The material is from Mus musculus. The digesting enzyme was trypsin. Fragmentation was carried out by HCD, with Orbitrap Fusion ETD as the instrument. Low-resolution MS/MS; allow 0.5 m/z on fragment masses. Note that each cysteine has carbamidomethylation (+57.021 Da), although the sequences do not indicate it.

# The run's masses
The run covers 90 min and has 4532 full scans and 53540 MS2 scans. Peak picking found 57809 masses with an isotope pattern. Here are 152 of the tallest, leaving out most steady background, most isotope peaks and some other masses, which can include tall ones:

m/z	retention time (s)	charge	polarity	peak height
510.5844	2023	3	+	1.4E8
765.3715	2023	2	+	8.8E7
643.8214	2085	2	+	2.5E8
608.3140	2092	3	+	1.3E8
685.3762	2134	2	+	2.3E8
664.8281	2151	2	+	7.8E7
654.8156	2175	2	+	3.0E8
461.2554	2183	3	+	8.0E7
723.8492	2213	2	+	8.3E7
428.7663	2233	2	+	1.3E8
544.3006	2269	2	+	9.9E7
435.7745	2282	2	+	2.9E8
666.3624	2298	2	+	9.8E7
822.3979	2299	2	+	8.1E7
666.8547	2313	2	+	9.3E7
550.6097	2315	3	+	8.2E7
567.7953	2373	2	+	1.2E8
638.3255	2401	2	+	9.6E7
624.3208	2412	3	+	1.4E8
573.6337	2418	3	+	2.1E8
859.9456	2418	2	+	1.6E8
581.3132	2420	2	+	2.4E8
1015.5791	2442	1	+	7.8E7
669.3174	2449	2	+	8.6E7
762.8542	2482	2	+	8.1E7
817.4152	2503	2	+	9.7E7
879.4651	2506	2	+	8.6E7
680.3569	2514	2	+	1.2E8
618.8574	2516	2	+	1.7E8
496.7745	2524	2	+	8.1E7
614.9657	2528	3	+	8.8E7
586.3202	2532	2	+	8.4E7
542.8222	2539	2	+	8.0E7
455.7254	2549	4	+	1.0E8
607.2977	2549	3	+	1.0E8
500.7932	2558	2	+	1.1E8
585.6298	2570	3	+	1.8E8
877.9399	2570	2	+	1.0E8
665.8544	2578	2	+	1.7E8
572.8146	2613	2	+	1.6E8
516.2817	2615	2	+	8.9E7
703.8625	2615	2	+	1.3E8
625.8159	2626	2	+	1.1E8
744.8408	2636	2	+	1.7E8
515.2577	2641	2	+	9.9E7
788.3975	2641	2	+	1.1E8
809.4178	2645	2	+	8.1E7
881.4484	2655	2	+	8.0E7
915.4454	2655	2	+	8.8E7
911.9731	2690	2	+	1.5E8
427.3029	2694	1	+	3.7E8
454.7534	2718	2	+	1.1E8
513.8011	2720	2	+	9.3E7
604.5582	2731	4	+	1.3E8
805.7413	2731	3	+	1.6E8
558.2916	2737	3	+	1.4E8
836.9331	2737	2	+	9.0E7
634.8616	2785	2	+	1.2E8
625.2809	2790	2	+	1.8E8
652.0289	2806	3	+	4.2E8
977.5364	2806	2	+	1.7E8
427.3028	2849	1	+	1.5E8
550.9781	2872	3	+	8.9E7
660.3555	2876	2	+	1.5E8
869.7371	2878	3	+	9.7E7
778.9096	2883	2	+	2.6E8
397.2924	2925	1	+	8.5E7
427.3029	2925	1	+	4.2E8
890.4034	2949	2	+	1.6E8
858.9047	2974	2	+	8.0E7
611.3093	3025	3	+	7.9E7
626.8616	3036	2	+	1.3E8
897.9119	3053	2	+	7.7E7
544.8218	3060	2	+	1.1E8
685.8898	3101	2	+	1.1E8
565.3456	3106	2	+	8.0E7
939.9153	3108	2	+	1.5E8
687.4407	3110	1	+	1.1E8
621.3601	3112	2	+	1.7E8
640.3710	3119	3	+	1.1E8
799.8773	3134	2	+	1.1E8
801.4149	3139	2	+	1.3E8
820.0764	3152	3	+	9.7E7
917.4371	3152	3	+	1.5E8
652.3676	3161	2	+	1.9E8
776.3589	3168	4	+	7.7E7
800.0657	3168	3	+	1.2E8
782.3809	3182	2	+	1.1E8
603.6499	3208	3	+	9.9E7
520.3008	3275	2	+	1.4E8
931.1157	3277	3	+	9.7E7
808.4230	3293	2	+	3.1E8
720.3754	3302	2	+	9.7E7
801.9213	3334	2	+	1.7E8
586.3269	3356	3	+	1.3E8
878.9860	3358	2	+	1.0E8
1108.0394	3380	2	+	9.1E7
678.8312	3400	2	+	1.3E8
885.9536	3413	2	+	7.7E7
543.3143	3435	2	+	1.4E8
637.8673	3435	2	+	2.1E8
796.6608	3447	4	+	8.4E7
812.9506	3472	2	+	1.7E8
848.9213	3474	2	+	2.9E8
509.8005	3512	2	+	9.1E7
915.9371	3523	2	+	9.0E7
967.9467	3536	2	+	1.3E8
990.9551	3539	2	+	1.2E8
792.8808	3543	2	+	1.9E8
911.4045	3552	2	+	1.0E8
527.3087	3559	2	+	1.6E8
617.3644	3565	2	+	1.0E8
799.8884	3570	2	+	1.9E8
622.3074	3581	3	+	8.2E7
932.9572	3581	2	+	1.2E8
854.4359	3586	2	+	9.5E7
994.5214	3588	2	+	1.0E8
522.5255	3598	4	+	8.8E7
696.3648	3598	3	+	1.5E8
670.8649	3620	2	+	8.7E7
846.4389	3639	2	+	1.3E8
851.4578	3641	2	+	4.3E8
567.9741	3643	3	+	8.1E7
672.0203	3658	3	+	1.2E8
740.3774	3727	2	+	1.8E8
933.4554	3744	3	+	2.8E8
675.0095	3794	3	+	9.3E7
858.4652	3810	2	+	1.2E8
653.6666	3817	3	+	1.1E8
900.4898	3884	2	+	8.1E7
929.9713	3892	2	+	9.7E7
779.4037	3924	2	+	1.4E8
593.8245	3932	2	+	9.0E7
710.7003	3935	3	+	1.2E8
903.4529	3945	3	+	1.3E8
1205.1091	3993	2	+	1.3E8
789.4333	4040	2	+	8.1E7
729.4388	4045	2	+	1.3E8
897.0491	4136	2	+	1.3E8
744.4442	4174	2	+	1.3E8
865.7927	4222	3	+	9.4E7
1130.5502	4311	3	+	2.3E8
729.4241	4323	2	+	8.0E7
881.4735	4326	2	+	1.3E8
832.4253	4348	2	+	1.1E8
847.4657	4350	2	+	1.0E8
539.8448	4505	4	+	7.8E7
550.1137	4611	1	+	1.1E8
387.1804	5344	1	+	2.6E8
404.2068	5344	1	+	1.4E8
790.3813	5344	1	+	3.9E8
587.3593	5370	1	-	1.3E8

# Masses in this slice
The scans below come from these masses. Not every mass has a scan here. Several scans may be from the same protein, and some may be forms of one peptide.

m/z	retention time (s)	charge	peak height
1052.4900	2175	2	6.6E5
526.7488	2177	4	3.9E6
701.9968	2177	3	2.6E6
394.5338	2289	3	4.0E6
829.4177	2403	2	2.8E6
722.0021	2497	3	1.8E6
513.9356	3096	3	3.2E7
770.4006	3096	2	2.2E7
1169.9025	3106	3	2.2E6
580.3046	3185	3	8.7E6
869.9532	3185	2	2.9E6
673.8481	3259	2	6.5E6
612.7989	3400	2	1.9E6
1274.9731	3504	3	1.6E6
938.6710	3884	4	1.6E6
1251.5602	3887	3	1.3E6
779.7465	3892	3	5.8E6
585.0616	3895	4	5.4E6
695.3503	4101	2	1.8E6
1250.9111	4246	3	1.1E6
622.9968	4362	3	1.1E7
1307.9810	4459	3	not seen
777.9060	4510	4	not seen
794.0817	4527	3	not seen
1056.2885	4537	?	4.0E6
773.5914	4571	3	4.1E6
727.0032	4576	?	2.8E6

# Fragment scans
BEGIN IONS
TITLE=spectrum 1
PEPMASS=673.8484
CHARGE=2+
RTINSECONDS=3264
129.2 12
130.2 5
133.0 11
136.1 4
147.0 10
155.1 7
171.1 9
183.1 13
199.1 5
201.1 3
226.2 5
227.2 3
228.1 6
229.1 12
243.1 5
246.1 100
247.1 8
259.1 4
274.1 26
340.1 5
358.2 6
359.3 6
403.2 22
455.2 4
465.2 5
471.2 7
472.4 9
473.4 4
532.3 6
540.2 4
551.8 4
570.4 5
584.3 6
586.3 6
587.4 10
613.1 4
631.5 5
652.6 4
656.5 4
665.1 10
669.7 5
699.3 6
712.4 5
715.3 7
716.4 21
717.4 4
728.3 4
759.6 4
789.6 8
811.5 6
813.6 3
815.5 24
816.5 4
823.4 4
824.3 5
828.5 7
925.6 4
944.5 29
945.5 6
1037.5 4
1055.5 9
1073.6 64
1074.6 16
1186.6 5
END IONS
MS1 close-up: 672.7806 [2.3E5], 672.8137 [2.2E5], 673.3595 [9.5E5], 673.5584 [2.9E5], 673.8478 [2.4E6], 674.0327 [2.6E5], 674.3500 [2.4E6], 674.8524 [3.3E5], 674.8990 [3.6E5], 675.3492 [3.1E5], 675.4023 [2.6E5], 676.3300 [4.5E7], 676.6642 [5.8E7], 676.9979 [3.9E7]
Ion assignments:
- 129.2: y1-18
- 133.0: a1
- 147.0: y1
- 228.1: y2-18
- 229.1: y2-17
- 246.1: a2 or y2
- 274.1: b2
- 403.2: b3
- 472.4: y4
- 532.3: b4
- 570.4: y5-17
- 587.4: y5
- 665.1: p-18(2+)
- 699.3: y6-17
- 716.4: y6
- 717.4: y6 isotope
- 815.5: y7
- 816.5: y7 isotope
- 944.5: y8
- 945.5: y8 isotope
- 1055.5: y9-18
- 1073.6: y9
- 1074.6: y9 isotope
- 1186.6: y10
Peptide: CLEEVEDLIVK - near certain
Protein: 4-aminobutyrate aminotransferase, mitochondrial (Abat, P61922)

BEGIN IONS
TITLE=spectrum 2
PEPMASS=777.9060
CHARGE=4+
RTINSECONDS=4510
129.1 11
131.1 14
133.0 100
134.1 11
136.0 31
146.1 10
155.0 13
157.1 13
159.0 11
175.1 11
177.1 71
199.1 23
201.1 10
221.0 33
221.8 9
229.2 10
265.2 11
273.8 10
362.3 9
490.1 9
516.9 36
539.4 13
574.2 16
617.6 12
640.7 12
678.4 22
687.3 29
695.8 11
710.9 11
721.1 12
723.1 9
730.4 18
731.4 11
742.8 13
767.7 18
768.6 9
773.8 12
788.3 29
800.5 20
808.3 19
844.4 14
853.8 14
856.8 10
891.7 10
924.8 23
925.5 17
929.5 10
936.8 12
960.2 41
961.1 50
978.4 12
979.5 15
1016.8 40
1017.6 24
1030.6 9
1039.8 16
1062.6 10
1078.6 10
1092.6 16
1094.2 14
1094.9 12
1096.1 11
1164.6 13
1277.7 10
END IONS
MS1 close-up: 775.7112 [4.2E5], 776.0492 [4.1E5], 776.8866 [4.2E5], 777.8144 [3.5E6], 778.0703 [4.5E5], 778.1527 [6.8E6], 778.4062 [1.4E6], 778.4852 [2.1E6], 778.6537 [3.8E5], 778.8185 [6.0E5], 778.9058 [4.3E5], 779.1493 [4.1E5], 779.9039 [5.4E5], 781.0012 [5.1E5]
Ion assignments: none
Peptide: no peptide assigned

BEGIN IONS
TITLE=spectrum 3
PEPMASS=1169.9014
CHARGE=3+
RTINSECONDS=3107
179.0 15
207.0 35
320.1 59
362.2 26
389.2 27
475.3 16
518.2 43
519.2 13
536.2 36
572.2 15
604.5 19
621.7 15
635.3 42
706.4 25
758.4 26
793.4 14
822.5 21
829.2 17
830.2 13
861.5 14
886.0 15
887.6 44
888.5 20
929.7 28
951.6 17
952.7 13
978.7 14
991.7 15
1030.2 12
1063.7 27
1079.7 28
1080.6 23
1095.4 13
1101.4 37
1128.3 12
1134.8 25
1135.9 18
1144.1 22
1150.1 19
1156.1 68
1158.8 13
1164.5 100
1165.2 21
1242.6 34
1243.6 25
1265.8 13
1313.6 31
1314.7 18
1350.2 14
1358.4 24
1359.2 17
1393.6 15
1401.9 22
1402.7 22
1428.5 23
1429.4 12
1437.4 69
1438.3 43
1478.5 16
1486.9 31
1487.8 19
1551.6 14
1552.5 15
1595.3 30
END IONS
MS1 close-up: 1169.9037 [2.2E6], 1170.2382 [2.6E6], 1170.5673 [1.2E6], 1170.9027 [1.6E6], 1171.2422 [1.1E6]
Ion assignments:
- 179.0: a1
- 207.0: b1
- 320.1: b2
- 362.2: y3
- 389.2: b3-18
- 475.3: y4
- 518.2: b4-18
- 519.2: b4-18 isotope
- 536.2: b4
- 604.5: y5
- 635.3: b5
- 706.4: b6
- 793.4: b7
- 822.5: y7
- 886.0: y15(2+)
- 929.7: y16(2+)
- 951.6: y8
- 952.7: y8 isotope
- 991.7: y27(3+)
- 1063.7: y29(3+)
- 1079.7: y9
- 1080.6: y9 isotope
- 1101.4: y30(3+)
- 1144.1: y20(2+)
- 1242.6: y10
- 1243.6: y10 isotope
- 1313.6: y11
- 1314.7: y11 isotope
- 1358.4: y24(2+)
- 1401.9: y25(2+)
- 1437.4: y26(2+)
- 1486.9: y27(2+)
- 1551.6: b14 or y28(2+)
Peptide: [Carbamyl]-YLSEVASGENKQTTVSNSQQAYQEAFEISKK - very likely
Protein: 14-3-3 protein beta/alpha (Ywhab, Q9CQV8)

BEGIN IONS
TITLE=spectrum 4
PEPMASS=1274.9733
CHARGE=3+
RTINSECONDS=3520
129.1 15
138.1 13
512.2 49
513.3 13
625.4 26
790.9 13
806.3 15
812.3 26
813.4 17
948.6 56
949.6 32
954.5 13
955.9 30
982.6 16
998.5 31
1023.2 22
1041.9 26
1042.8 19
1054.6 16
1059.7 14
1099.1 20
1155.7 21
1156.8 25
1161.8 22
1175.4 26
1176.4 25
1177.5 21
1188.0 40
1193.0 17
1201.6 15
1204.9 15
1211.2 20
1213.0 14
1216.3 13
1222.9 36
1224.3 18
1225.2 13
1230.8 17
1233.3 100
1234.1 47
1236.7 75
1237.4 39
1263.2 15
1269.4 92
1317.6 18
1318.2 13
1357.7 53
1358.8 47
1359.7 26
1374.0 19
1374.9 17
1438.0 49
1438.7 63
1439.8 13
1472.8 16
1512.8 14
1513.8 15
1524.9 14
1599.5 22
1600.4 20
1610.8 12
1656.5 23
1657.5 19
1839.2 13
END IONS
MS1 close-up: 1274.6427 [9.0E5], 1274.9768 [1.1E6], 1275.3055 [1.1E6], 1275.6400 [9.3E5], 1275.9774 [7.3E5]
Ion assignments:
- 129.1: y1-18
- 512.2: y4
- 513.3: y4 isotope
- 625.4: y5
- 812.3: b8-18
- 813.4: b8-18 isotope
- 948.6: y8
- 949.6: y8 isotope
- 955.9: y17(2+)
- 998.5: y27(3+) or b19-18(2+)
- 1041.9: y19(2+)
- 1059.7: y9-17
- 1099.1: y20(2+)
- 1155.7: y21(2+)
- 1175.4: b22(2+)
- 1201.6: b11
- 1213.0: y22(2+)
- 1224.3: b23-18(2+)
- 1233.3: b23(2+)
- 1236.7: y34(3+)
- 1317.6: b25(2+)
- 1357.7: y12
- 1358.8: y12 isotope
- 1374.0: b26(2+)
- 1438.0: b27(2+)
- 1472.8: y13
- 1512.8: b14
- 1513.8: b14 isotope
- 1599.5: b30(2+)
Peptide: DFPIANGDRQSPVDIDTATAQHDPALQPLLISYDK selected as M+1 - very likely
Protein: Carbonic anhydrase 2 (Ca2, P00920)

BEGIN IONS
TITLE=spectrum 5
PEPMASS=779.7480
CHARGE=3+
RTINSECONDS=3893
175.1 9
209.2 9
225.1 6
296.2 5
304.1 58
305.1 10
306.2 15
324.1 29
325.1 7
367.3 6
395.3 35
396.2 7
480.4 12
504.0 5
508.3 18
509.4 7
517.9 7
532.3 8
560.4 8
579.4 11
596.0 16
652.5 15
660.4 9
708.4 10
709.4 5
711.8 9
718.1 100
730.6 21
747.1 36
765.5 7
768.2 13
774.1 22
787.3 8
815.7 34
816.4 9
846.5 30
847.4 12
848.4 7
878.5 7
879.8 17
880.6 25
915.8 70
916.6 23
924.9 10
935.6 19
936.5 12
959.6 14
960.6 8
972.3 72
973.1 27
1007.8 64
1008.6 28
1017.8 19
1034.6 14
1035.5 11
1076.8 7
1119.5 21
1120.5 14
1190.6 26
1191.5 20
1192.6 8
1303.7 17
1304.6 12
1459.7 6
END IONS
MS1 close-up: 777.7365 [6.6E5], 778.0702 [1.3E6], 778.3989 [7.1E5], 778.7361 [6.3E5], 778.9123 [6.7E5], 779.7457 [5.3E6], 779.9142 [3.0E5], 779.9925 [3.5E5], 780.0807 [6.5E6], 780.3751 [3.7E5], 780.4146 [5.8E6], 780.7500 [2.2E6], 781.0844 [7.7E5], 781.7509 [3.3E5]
Ion assignments:
- 175.1: y1
- 296.2: a3
- 304.1: y2
- 306.2: b3-18
- 324.1: b3
- 367.3: a4
- 395.3: b4 or y6(2+)
- 480.4: y8(2+) or a5
- 508.3: b5
- 509.4: b5 isotope
- 517.9: b11(2+)
- 532.3: y4
- 560.4: y9(2+)
- 579.4: b6
- 596.0: y10(2+)
- 652.5: y11(2+)
- 660.4: y5
- 708.4: b7
- 709.4: b7 isotope
- 718.1: y20(3+)
- 730.6: y13(2+)
- 765.5: b8
- 774.1: p-18(3+)
- 787.3: y14(2+)
- 815.7: y15(2+)
- 846.5: y7
- 847.4: y7 isotope
- 878.5: b9
- 879.8: y16(2+)
- 915.8: y17(2+)
- 935.6: b10
- 936.5: b10 isotope
- 959.6: y8
- 960.6: y8 isotope
- 972.3: y18(2+)
- 1007.8: y19(2+)
- 1017.8: b20(2+)
- 1034.6: b11
- 1035.5: b11 isotope
- 1119.5: y9
- 1120.5: y9 isotope
- 1190.6: y10
- 1191.5: y10 isotope
- 1303.7: y11
- 1304.6: y11 isotope
- 1459.7: y13
Peptide: VSHALAEGLGVIACIGEKLDER - near certain
Protein: Triosephosphate isomerase (Tpi1, P17751)

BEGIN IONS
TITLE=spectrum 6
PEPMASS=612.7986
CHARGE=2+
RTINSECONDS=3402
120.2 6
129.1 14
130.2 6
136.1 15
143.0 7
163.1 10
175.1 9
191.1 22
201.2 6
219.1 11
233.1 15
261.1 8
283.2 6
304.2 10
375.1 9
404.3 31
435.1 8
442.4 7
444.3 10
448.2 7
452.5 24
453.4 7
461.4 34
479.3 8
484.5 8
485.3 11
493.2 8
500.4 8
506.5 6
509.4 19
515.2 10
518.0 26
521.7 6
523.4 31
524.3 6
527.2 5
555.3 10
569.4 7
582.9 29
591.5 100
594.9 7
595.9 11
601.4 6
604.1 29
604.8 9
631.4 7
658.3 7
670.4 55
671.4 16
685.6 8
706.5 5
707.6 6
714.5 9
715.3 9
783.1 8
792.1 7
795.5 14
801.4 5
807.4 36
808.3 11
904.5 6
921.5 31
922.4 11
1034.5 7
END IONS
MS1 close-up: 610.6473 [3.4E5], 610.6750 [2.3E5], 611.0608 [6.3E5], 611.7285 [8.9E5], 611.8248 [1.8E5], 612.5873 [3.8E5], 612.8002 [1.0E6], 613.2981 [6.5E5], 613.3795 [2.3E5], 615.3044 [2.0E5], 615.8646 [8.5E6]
Ion assignments:
- 120.2: imm. F
- 136.1: imm. Y
- 163.1: a1
- 175.1: y1
- 191.1: b1
- 304.2: b2
- 404.3: y6(2+)
- 444.3: b7(2+)
- 461.4: y7(2+)
- 518.0: y8(2+)
- 523.4: y4
- 524.3: y4 isotope
- 555.3: b4
- 604.1: p-18(2+)
- 670.4: y5
- 671.4: y5 isotope
- 807.4: y6
- 808.3: y6 isotope
- 904.5: y7-17
- 921.5: y7
- 922.4: y7 isotope
- 1034.5: y8
Peptide: [Carbamyl]-FLNHFANYR - very likely
Protein: NADH dehydrogenase [ubiquinone] 1 alpha subcomplex subunit 9, mitochondrial (Ndufa9, Q9DC69)

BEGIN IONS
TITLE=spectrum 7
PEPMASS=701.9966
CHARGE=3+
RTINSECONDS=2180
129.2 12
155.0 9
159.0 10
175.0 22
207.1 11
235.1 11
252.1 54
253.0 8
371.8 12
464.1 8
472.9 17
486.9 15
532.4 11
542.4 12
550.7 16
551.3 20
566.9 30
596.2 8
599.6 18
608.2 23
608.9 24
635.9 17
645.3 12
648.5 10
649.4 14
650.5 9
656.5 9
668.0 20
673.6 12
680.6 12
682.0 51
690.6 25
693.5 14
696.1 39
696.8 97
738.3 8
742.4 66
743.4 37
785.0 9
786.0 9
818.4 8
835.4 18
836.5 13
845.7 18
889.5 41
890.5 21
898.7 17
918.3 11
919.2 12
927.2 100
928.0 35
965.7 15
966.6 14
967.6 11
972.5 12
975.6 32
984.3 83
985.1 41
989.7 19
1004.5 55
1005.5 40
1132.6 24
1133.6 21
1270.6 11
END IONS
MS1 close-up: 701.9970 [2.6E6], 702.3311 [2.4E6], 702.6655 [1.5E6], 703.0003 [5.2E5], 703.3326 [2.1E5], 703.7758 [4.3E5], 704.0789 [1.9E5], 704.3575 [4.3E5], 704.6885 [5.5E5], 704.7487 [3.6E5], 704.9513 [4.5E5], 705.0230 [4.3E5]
Ion assignments:
- 155.0: b3(2+)
- 159.0: imm. W
- 175.0: y1
- 235.1: b2-17
- 252.1: b2
- 371.8: y7(2+)
- 486.9: b8(2+)
- 532.4: y5
- 550.7: b9(2+)
- 566.9: y10(2+)
- 608.2: b10(2+)
- 645.3: y6
- 649.4: b6
- 656.5: y17(3+)
- 682.0: b11(2+)
- 696.1: p-18(3+)
- 742.4: y7
- 743.4: y7 isotope
- 818.4: b7-17
- 835.4: b7
- 889.5: y8
- 890.5: y8 isotope
- 898.7: y15(2+)
- 927.2: y16(2+)
- 965.7: b17(2+)
- 972.5: b8
- 984.3: y17(2+)
- 1004.5: y9
- 1005.5: y9 isotope
- 1132.6: y10
- 1133.6: y10 isotope
Peptide: HNGPENWHKDFPIANGDR - near certain
Protein: Carbonic anhydrase 2 (Ca2, P00920)

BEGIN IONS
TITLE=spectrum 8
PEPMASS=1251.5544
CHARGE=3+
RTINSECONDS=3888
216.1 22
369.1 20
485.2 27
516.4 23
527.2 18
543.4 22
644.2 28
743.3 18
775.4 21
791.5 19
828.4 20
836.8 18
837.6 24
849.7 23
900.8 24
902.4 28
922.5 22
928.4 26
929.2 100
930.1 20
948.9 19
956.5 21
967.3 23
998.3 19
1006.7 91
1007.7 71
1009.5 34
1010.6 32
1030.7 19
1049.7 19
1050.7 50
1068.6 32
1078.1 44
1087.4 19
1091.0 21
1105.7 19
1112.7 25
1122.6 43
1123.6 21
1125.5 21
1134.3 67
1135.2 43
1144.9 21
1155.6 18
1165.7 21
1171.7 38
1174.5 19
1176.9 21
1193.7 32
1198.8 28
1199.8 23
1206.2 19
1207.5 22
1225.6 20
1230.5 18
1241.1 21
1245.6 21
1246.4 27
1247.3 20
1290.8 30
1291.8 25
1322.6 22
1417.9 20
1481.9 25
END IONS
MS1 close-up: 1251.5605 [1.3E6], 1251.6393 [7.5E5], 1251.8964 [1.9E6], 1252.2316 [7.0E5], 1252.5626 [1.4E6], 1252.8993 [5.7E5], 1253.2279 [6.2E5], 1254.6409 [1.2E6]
Ion assignments:
- 369.1: y3
- 516.4: y4
- 644.2: y6
- 743.3: y20(3+) or y13(2+)
- 775.4: y7
- 791.5: b7
- 849.7: y15(2+)
- 902.4: b8-18
- 922.5: y8
- 929.2: y16(2+)
- 1006.7: y18(2+)
- 1009.5: y9
- 1122.6: y10
- 1123.6: y10 isotope
- 1125.5: b20-18(2+)
- 1134.3: b20(2+)
- 1171.7: y21(2+)
- 1193.7: b32(3+)
- 1245.6: p-18(3+)
- 1322.6: y12
- 1481.9: y26(2+)
Peptide: GFSKEELETCMVN[Deamidated]QSPGCPDYSILSFMGAFHGR - toss-up or GFSKEELETCMVNQ[Deamidated]SPGCPDYSILSFMGAFHGR - long shot
Protein: 4-aminobutyrate aminotransferase, mitochondrial (Abat, P61922), if the peptide is right

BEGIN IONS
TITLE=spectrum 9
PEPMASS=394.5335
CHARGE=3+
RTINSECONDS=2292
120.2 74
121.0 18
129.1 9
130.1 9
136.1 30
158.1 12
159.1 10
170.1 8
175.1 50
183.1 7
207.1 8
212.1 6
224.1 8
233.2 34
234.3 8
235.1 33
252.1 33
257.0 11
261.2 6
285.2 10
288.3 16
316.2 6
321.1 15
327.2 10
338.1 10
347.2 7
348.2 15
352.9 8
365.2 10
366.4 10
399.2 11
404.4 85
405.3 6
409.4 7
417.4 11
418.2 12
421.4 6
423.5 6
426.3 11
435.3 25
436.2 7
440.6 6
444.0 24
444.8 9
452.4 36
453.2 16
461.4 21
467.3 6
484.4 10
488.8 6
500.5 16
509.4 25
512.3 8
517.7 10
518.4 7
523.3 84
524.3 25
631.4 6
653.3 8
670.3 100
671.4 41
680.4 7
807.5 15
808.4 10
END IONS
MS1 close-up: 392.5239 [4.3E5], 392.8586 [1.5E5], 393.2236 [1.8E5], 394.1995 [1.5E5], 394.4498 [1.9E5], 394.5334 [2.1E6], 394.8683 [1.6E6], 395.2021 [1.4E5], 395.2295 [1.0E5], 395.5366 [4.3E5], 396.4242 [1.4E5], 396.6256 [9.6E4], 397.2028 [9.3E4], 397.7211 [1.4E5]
Compared with scan 6, this peptide measures about 43.00 Da lighter. Shared peaks include scan 6's y1, y4, y5, y6, y6(2+), y7(2+) and y8(2+). Shifted by that mass: scan 6's b2 to 261.2, b4 to 512.3.
Ion assignments:
- 120.2: imm. F
- 136.1: imm. Y
- 175.1: y1
- 233.2: a2
- 261.2: b2
- 321.1: y2-17 or b5-18(2+)
- 338.1: y2
- 347.2: a3
- 404.4: y6(2+)
- 452.4: y3
- 461.4: y7(2+)
- 512.3: b4
- 517.7: y8(2+)
- 523.3: y4
- 524.3: y4 isotope
- 653.3: y5-17
- 670.3: y5
- 671.4: y5 isotope
- 807.5: y6
- 808.4: y6 isotope
Peptide: FLNHFANYR - near certain
Protein: NADH dehydrogenase [ubiquinone] 1 alpha subcomplex subunit 9, mitochondrial (Ndufa9, Q9DC69)

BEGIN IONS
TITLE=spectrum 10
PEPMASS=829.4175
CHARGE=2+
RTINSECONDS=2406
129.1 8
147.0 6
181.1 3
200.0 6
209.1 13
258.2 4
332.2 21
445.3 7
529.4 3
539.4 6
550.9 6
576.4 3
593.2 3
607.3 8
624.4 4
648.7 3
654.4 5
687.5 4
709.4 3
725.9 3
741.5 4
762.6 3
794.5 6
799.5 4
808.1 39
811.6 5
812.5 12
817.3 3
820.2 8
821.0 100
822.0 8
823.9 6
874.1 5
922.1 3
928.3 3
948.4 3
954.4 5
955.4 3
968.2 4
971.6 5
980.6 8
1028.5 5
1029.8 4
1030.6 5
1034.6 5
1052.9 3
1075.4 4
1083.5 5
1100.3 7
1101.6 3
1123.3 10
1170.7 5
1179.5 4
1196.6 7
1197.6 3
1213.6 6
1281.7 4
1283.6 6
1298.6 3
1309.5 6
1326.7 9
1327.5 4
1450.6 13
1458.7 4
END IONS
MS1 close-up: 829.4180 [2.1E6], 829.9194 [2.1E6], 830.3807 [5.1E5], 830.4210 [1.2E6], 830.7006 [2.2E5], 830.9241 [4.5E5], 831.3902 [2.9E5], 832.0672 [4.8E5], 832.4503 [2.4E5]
Ion assignments:
- 129.1: y1-18
- 147.0: y1
- 200.0: b1
- 258.2: y2-17
- 332.2: y3
- 445.3: y4
- 687.5: y6
- 741.5: a6
- 954.4: b8-17
- 955.4: b8-17 isotope
- 971.6: b8
- 1075.4: y10
- 1083.5: b9-17
- 1100.3: b9
- 1196.6: b10-17
- 1197.6: b10-17 isotope
- 1213.6: b10
- 1309.5: b11-17
- 1326.7: b11
- 1327.5: b11 isotope
- 1458.7: y13
Peptide: [Carbamyl]-RHVFGESDELIGQK - likely
Protein: Triosephosphate isomerase (Tpi1, P17751), if the peptide is right

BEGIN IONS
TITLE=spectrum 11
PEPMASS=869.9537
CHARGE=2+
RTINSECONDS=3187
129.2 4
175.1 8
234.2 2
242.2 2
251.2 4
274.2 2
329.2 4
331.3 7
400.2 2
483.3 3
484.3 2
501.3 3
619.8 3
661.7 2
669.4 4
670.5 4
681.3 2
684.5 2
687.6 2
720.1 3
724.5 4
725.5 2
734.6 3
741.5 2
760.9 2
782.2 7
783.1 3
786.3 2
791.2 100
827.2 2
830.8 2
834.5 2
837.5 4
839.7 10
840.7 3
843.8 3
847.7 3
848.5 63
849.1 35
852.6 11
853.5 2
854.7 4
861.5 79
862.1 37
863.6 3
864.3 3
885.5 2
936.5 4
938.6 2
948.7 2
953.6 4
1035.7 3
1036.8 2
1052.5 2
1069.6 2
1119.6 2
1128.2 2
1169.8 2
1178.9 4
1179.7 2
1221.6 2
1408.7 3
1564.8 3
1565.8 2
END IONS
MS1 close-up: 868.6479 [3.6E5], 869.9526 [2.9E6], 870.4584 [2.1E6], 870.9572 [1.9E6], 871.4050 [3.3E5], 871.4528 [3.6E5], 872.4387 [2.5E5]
Ion assignments:
- 175.1: y1
- 329.2: b3
- 331.3: y2
- 400.2: b4
- 483.3: b5-18
- 501.3: b5
- 669.4: b6-18
- 684.5: y5
- 724.5: y6-17
- 725.5: y6-17 isotope
- 734.6: y13(2+)
- 741.5: y6
- 791.2: y14(2+)
- 837.5: y7-17
- 854.7: y7
- 885.5: b8
- 936.5: y8-17
- 953.6: y8
- 1035.7: y9-17
- 1036.8: y9-17 isotope
- 1052.5: y9
- 1408.7: b13
- 1564.8: b14
- 1565.8: b14 isotope
Peptide: [Carbamyl]-DLGATWVVLGHSERR - very likely
Protein: Triosephosphate isomerase (Tpi1, P17751)

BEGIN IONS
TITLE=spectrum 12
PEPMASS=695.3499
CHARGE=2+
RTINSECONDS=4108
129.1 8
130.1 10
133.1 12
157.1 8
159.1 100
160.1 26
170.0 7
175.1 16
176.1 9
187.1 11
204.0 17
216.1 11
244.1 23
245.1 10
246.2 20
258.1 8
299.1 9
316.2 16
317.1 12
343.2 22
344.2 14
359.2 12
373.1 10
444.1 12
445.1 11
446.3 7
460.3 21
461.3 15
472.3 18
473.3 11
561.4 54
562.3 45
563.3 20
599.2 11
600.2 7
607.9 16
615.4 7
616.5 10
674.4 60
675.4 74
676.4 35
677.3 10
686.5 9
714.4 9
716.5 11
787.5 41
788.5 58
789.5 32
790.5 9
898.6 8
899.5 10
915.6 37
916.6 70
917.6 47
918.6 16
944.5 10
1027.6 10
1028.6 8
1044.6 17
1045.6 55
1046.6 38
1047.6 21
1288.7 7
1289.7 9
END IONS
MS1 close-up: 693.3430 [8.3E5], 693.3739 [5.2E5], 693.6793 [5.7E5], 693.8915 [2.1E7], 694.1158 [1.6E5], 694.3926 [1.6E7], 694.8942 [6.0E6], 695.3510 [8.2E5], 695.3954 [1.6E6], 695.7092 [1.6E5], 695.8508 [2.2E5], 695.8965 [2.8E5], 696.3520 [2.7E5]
Ion assignments:
- 129.1: y1-18
- 130.1: y1-17
- 204.0: b1
- 246.2: y2
- 299.1: b2-18
- 359.2: y3
- 472.3: y4
- 674.4: b5
- 686.5: p-18(2+)
- 716.5: y6
- 944.5: y8
Peptide: [Carbamyl]-CLEEVEDLIVK - toss-up
Protein: 4-aminobutyrate aminotransferase, mitochondrial (Abat, P61922), if the peptide is right

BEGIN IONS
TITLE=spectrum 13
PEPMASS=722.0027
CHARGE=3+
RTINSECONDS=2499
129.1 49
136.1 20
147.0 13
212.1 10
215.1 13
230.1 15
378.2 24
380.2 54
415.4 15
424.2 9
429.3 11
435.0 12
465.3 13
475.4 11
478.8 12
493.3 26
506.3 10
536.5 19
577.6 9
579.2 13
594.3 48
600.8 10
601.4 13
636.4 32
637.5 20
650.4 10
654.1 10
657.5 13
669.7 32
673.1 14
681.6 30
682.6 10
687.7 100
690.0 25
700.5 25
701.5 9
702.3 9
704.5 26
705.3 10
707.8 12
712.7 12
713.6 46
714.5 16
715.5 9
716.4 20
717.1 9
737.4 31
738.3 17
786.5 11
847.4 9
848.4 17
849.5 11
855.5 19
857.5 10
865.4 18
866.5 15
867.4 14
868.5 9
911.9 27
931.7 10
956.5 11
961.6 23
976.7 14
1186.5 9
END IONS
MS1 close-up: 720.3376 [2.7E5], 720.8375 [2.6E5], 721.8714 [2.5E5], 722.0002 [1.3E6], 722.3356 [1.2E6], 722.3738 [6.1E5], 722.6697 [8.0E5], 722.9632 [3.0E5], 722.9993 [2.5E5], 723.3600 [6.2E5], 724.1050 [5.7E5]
Ion assignments: none
Peptide: not identified

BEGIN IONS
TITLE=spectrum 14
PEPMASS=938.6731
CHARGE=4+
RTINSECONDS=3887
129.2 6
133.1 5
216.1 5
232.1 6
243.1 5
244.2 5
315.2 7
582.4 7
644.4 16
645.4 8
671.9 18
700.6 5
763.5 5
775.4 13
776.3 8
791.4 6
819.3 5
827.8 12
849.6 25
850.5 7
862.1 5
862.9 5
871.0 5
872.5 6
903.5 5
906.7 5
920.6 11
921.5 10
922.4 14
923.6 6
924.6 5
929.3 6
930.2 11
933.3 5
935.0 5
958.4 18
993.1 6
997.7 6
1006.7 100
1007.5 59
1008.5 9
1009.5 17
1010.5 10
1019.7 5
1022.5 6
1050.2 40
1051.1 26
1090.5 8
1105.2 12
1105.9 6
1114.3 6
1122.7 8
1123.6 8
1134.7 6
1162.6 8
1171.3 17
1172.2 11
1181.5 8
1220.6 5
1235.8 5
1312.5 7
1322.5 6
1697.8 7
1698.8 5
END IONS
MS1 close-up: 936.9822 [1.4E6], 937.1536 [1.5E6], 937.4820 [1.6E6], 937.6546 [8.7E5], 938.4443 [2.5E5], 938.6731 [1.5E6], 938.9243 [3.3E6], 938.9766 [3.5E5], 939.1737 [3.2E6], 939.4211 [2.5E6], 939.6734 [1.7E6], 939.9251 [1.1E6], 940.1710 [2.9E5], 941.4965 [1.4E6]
Ion assignments:
- 232.1: y2
- 644.4: y6
- 645.4: y6 isotope
- 700.6: y19(3+)
- 775.4: y7
- 776.3: y7 isotope
- 791.4: b7
- 827.8: b14(2+)
- 849.6: y15(2+)
- 871.0: b15(2+)
- 903.5: b8-17
- 920.6: b8 or y16-18(2+)
- 922.4: y8
- 923.6: y8 isotope
- 929.3: y16(2+)
- 958.4: y17(2+)
- 1006.7: y18(2+)
- 1009.5: y9
- 1010.5: y9 isotope
- 1050.2: y19(2+)
- 1105.2: y20-18(2+)
- 1114.3: y20(2+)
- 1122.7: y10
- 1171.3: y21(2+)
- 1181.5: b10
- 1220.6: y22(2+)
- 1235.8: y11
- 1312.5: b11
- 1322.5: y12
- 1697.8: y15
- 1698.8: y15 isotope
Peptide: GFSKEELETCMVNQSPGCPDYSILSFMGAFHGR - near certain
Protein: 4-aminobutyrate aminotransferase, mitochondrial (Abat, P61922)

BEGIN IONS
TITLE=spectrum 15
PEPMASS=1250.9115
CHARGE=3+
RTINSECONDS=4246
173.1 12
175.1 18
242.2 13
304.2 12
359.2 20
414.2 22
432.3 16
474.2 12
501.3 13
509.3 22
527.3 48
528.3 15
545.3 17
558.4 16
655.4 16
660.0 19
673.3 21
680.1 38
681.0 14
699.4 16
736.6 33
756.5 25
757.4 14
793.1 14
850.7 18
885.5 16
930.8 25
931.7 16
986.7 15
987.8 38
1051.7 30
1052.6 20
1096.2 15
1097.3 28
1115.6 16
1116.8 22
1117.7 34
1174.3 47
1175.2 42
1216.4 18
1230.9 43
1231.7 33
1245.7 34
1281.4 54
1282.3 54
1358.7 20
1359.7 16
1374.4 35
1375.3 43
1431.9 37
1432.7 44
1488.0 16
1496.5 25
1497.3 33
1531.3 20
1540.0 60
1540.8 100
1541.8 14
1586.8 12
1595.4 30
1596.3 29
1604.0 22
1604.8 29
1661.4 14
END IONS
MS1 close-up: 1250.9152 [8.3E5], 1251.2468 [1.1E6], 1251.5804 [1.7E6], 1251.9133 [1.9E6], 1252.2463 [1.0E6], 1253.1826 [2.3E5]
Ion assignments:
- 173.1: b2
- 175.1: y1
- 359.2: y3
- 414.2: b5-18
- 432.3: b5
- 474.2: y4
- 527.3: b6-18
- 528.3: b6-18 isotope
- 545.3: b6
- 558.4: y10(2+)
- 655.4: b7-18
- 673.3: b7
- 680.1: y12(2+)
- 699.4: y6
- 736.6: y13(2+)
- 756.5: y7
- 757.4: y7 isotope
- 793.1: y14(2+)
- 850.7: y15(2+)
- 885.5: y8
- 930.8: y16(2+)
- 1051.7: y18(2+)
- 1115.6: y10
- 1174.3: y20(2+)
- 1230.9: y21(2+)
- 1281.4: y22(2+)
- 1358.7: y12
- 1359.7: y12 isotope
- 1374.4: y23(2+)
- 1431.9: y24(2+)
- 1496.5: y25(2+)
- 1540.0: y26(2+)
- 1604.0: y27(2+)
Peptide: ATDGSLQSEDWTLNMEICDIINETEEGPKDAIR - near certain
Protein: TOM1-like protein 2 (Tom1l2, Q5SRX1)

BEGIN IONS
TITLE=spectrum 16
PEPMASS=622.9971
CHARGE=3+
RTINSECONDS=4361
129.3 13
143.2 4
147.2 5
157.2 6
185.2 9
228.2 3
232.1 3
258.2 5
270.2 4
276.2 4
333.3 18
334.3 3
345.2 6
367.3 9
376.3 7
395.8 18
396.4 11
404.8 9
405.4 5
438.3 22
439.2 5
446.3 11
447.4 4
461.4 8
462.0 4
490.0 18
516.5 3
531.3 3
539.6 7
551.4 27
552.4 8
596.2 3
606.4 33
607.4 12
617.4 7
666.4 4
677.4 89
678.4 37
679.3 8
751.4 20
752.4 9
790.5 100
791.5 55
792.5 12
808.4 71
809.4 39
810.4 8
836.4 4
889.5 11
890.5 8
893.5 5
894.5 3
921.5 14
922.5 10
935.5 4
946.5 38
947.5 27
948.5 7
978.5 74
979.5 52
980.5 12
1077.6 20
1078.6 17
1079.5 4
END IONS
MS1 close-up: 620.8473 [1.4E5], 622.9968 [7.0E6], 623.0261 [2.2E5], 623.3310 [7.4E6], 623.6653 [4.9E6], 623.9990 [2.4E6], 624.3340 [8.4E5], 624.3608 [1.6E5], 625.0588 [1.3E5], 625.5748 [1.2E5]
Ion assignments:
- 129.3: y1-18
- 143.2: b1
- 147.2: y1
- 258.2: y2-18
- 276.2: y2
- 333.3: y3
- 367.3: b3
- 376.3: b7(2+)
- 395.8: y7(2+) or b8-18(2+)
- 404.8: b8(2+)
- 438.3: b4
- 439.2: b4 isotope
- 446.3: y4
- 447.4: y4 isotope
- 461.4: b9(2+)
- 490.0: b10(2+)
- 539.6: b11(2+)
- 551.4: b5
- 552.4: b5 isotope
- 606.4: y5
- 607.4: y5 isotope
- 677.4: y6
- 678.4: y6 isotope
- 751.4: b7
- 752.4: b7 isotope
- 790.5: y7
- 791.5: y7 isotope
- 808.4: b8
- 809.4: b8 isotope
- 889.5: y8
- 890.5: y8 isotope
- 921.5: b9
- 922.5: b9 isotope
- 946.5: y9
- 947.5: y9 isotope
- 978.5: b10
- 979.5: b10 isotope
- 1077.6: b11
- 1078.6: b11 isotope
Peptide: [Carbamyl]-VSHALAEGLGVIACIGEK - toss-up
Protein: Triosephosphate isomerase (Tpi1, P17751), if the peptide is right

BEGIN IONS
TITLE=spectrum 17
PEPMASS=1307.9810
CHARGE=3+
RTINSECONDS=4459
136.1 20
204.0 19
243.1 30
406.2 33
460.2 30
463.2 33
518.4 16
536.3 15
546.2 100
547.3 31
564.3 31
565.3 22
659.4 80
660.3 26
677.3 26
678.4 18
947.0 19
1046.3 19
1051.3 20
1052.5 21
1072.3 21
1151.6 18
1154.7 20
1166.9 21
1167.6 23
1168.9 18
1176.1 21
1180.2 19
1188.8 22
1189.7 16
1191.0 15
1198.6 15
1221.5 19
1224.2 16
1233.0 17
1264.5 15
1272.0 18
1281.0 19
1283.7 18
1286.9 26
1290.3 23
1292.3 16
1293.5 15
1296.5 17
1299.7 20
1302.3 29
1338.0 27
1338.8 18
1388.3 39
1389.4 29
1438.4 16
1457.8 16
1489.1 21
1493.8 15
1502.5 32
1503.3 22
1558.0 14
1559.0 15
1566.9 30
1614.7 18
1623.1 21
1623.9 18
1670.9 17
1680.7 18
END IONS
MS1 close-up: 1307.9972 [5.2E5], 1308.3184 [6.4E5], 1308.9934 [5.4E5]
Ion assignments:
- 136.1: imm. Y
- 460.2: y4
- 1281.0: y22(2+)
- 1302.3: p-18(3+)
- 1338.0: y23(2+)
- 1388.3: y24(2+)
- 1489.1: b26(2+)
- 1502.5: y26(2+)
- 1623.1: y28(2+)
Peptide: [Carbamyl]-AEYGTLLQDLTNNITLEDLEQLKSACKEDIPSEK - long shot
Protein: Astrocytic phosphoprotein PEA-15 (Pea15, Q62048), if the peptide is right

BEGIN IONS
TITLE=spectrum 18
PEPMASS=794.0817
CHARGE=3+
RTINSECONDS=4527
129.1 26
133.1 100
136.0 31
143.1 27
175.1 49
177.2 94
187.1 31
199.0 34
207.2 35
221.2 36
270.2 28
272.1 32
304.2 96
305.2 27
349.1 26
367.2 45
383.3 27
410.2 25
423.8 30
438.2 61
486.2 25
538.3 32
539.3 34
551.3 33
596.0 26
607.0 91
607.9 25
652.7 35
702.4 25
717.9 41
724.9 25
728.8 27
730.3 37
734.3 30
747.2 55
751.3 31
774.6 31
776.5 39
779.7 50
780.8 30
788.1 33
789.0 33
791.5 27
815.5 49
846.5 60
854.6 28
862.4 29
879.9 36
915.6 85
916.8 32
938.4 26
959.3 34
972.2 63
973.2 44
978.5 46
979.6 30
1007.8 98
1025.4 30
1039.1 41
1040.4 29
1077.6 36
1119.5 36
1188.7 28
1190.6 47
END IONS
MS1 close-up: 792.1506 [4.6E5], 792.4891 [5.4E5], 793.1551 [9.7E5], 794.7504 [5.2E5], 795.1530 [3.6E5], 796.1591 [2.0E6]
Compared with scan 5, this peptide measures about 43.00 Da heavier. Recurring here: scan 5's y11(2+), y13(2+), y15(2+), y16(2+), y17(2+), y18(2+), y19(2+) and y20(3+). Moved by the same mass, divided by the ion's charge: scan 5's b3 to 367.2, b5 to 551.3, b10 to 978.5, b11 to 1077.6, b11(2+) to 539.3.
Ion assignments:
- 143.1: b1
- 175.1: y1
- 304.2: y2
- 349.1: b3-18
- 367.2: b3
- 410.2: a4
- 423.8: y7(2+)
- 438.2: b4
- 539.3: b11(2+)
- 551.3: b5
- 596.0: b12(2+) or y10(2+)
- 652.7: y11(2+)
- 717.9: y20(3+)
- 730.3: y13(2+)
- 788.1: p-18(3+)
- 815.5: y15(2+)
- 846.5: y7
- 879.9: y16(2+)
- 915.6: y17(2+)
- 972.2: y18(2+)
- 978.5: b10
- 979.6: b10 isotope
- 1007.8: y19(2+)
- 1039.1: b20(2+)
- 1077.6: b11
- 1119.5: y9
- 1190.6: y10 or b12
Peptide: [Carbamyl]-VSHALAEGLGVIACIGEKLDER - likely
Protein: Triosephosphate isomerase (Tpi1, P17751), if the peptide is right

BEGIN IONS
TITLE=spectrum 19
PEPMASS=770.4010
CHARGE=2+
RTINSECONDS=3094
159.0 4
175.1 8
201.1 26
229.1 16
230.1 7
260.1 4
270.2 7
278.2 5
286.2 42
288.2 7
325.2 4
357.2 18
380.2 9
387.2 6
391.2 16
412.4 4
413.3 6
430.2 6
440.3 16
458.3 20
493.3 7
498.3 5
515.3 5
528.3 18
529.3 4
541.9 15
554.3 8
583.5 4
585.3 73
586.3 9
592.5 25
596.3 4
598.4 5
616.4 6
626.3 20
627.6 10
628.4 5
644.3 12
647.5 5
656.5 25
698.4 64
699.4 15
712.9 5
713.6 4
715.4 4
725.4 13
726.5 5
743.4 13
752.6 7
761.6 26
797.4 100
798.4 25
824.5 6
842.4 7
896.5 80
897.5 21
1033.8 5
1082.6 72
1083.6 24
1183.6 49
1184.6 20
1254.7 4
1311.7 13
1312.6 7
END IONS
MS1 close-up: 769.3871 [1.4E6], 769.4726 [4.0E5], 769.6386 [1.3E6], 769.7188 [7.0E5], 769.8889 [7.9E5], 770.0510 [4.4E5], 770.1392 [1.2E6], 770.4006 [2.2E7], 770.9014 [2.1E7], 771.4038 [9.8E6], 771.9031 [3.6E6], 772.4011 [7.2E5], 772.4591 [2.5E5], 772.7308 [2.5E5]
Ion assignments:
- 159.0: imm. W
- 175.1: y1
- 201.1: a2
- 229.1: b2
- 286.2: b3
- 357.2: b4
- 391.2: y3
- 430.2: a5
- 440.3: b5-18
- 458.3: b5
- 528.3: y4
- 529.3: y4 isotope
- 541.9: y9(2+)
- 585.3: y5
- 586.3: y5 isotope
- 592.5: y10(2+)
- 616.4: a6
- 626.3: b6-18
- 644.3: b6
- 656.5: y12(2+)
- 698.4: y6
- 699.4: y6 isotope
- 712.9: y13(2+)
- 715.4: a7
- 725.4: b7-18
- 726.5: b7-18 isotope
- 743.4: b7
- 761.6: p-18(2+)
- 797.4: y7
- 798.4: y7 isotope
- 824.5: b8-18
- 842.4: b8
- 896.5: y8
- 897.5: y8 isotope
- 1082.6: y9
- 1083.6: y9 isotope
- 1183.6: y10
- 1184.6: y10 isotope
- 1254.7: y11
- 1311.7: y12
- 1312.6: y12 isotope
Peptide: DLGATWVVLGHSER - near certain
Protein: Triosephosphate isomerase (Tpi1, P17751)

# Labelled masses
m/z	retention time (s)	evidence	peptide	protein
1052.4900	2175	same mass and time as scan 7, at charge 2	HNGPENWHKDFPIANGDR	Ca2
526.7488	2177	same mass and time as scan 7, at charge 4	HNGPENWHKDFPIANGDR	Ca2
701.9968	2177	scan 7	HNGPENWHKDFPIANGDR	Ca2
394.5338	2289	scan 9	FLNHFANYR	Ndufa9
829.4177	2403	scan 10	[Carbamyl]-RHVFGESDELIGQK (uncertain)	Tpi1, if the peptide is right
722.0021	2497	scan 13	unassigned	-
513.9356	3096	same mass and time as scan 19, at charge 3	DLGATWVVLGHSER	Tpi1
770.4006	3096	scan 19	DLGATWVVLGHSER	Tpi1
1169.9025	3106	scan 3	[Carbamyl]-YLSEVASGENKQTTVSNSQQAYQEAFEISKK	Ywhab
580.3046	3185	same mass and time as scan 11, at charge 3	[Carbamyl]-DLGATWVVLGHSERR	Tpi1
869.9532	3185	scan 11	[Carbamyl]-DLGATWVVLGHSERR	Tpi1
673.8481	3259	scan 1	CLEEVEDLIVK	Abat
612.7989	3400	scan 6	[Carbamyl]-FLNHFANYR	Ndufa9
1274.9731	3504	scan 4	DFPIANGDRQSPVDIDTATAQHDPALQPLLISYDK selected as M+1	Ca2
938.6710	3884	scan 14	GFSKEELETCMVNQSPGCPDYSILSFMGAFHGR	Abat
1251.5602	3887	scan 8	GFSKEELETCMVN[Deamidated]QSPGCPDYSILSFMGAFHGR (only a guess)	Abat, if the peptide is right
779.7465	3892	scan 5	VSHALAEGLGVIACIGEKLDER	Tpi1
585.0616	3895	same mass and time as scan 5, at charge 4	VSHALAEGLGVIACIGEKLDER	Tpi1
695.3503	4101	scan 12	[Carbamyl]-CLEEVEDLIVK (only a guess)	Abat, if the peptide is right
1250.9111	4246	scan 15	ATDGSLQSEDWTLNMEICDIINETEEGPKDAIR	Tom1l2
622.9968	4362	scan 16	[Carbamyl]-VSHALAEGLGVIACIGEK (only a guess)	Tpi1, if the peptide is right
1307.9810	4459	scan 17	[Carbamyl]-AEYGTLLQDLTNNITLEDLEQLKSACKEDIPSEK (only a guess)	Pea15, if the peptide is right
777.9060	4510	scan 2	unassigned	-
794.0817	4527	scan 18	[Carbamyl]-VSHALAEGLGVIACIGEKLDER (uncertain)	Tpi1, if the peptide is right
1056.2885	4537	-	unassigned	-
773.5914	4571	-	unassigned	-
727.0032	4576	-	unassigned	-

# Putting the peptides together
- Scans 1 and 14: 2 peptides of 4-aminobutyrate aminotransferase, mitochondrial (Abat, P61922). These scans cover residues 188-220 and 269-279 of its 500 residues. Scans 8 and 12 may belong here too.
- Scans 4 and 7: 2 peptides of Carbonic anhydrase 2 (Ca2, P00920). These scans cover residues 10-53 of its 260 residues.
- Scans 5, 11 and 19: 3 peptides of Triosephosphate isomerase (Tpi1, P17751). These scans cover residues 86-100 and 114-135 of its 249 residues. Scans 10, 16 and 18 may belong here too.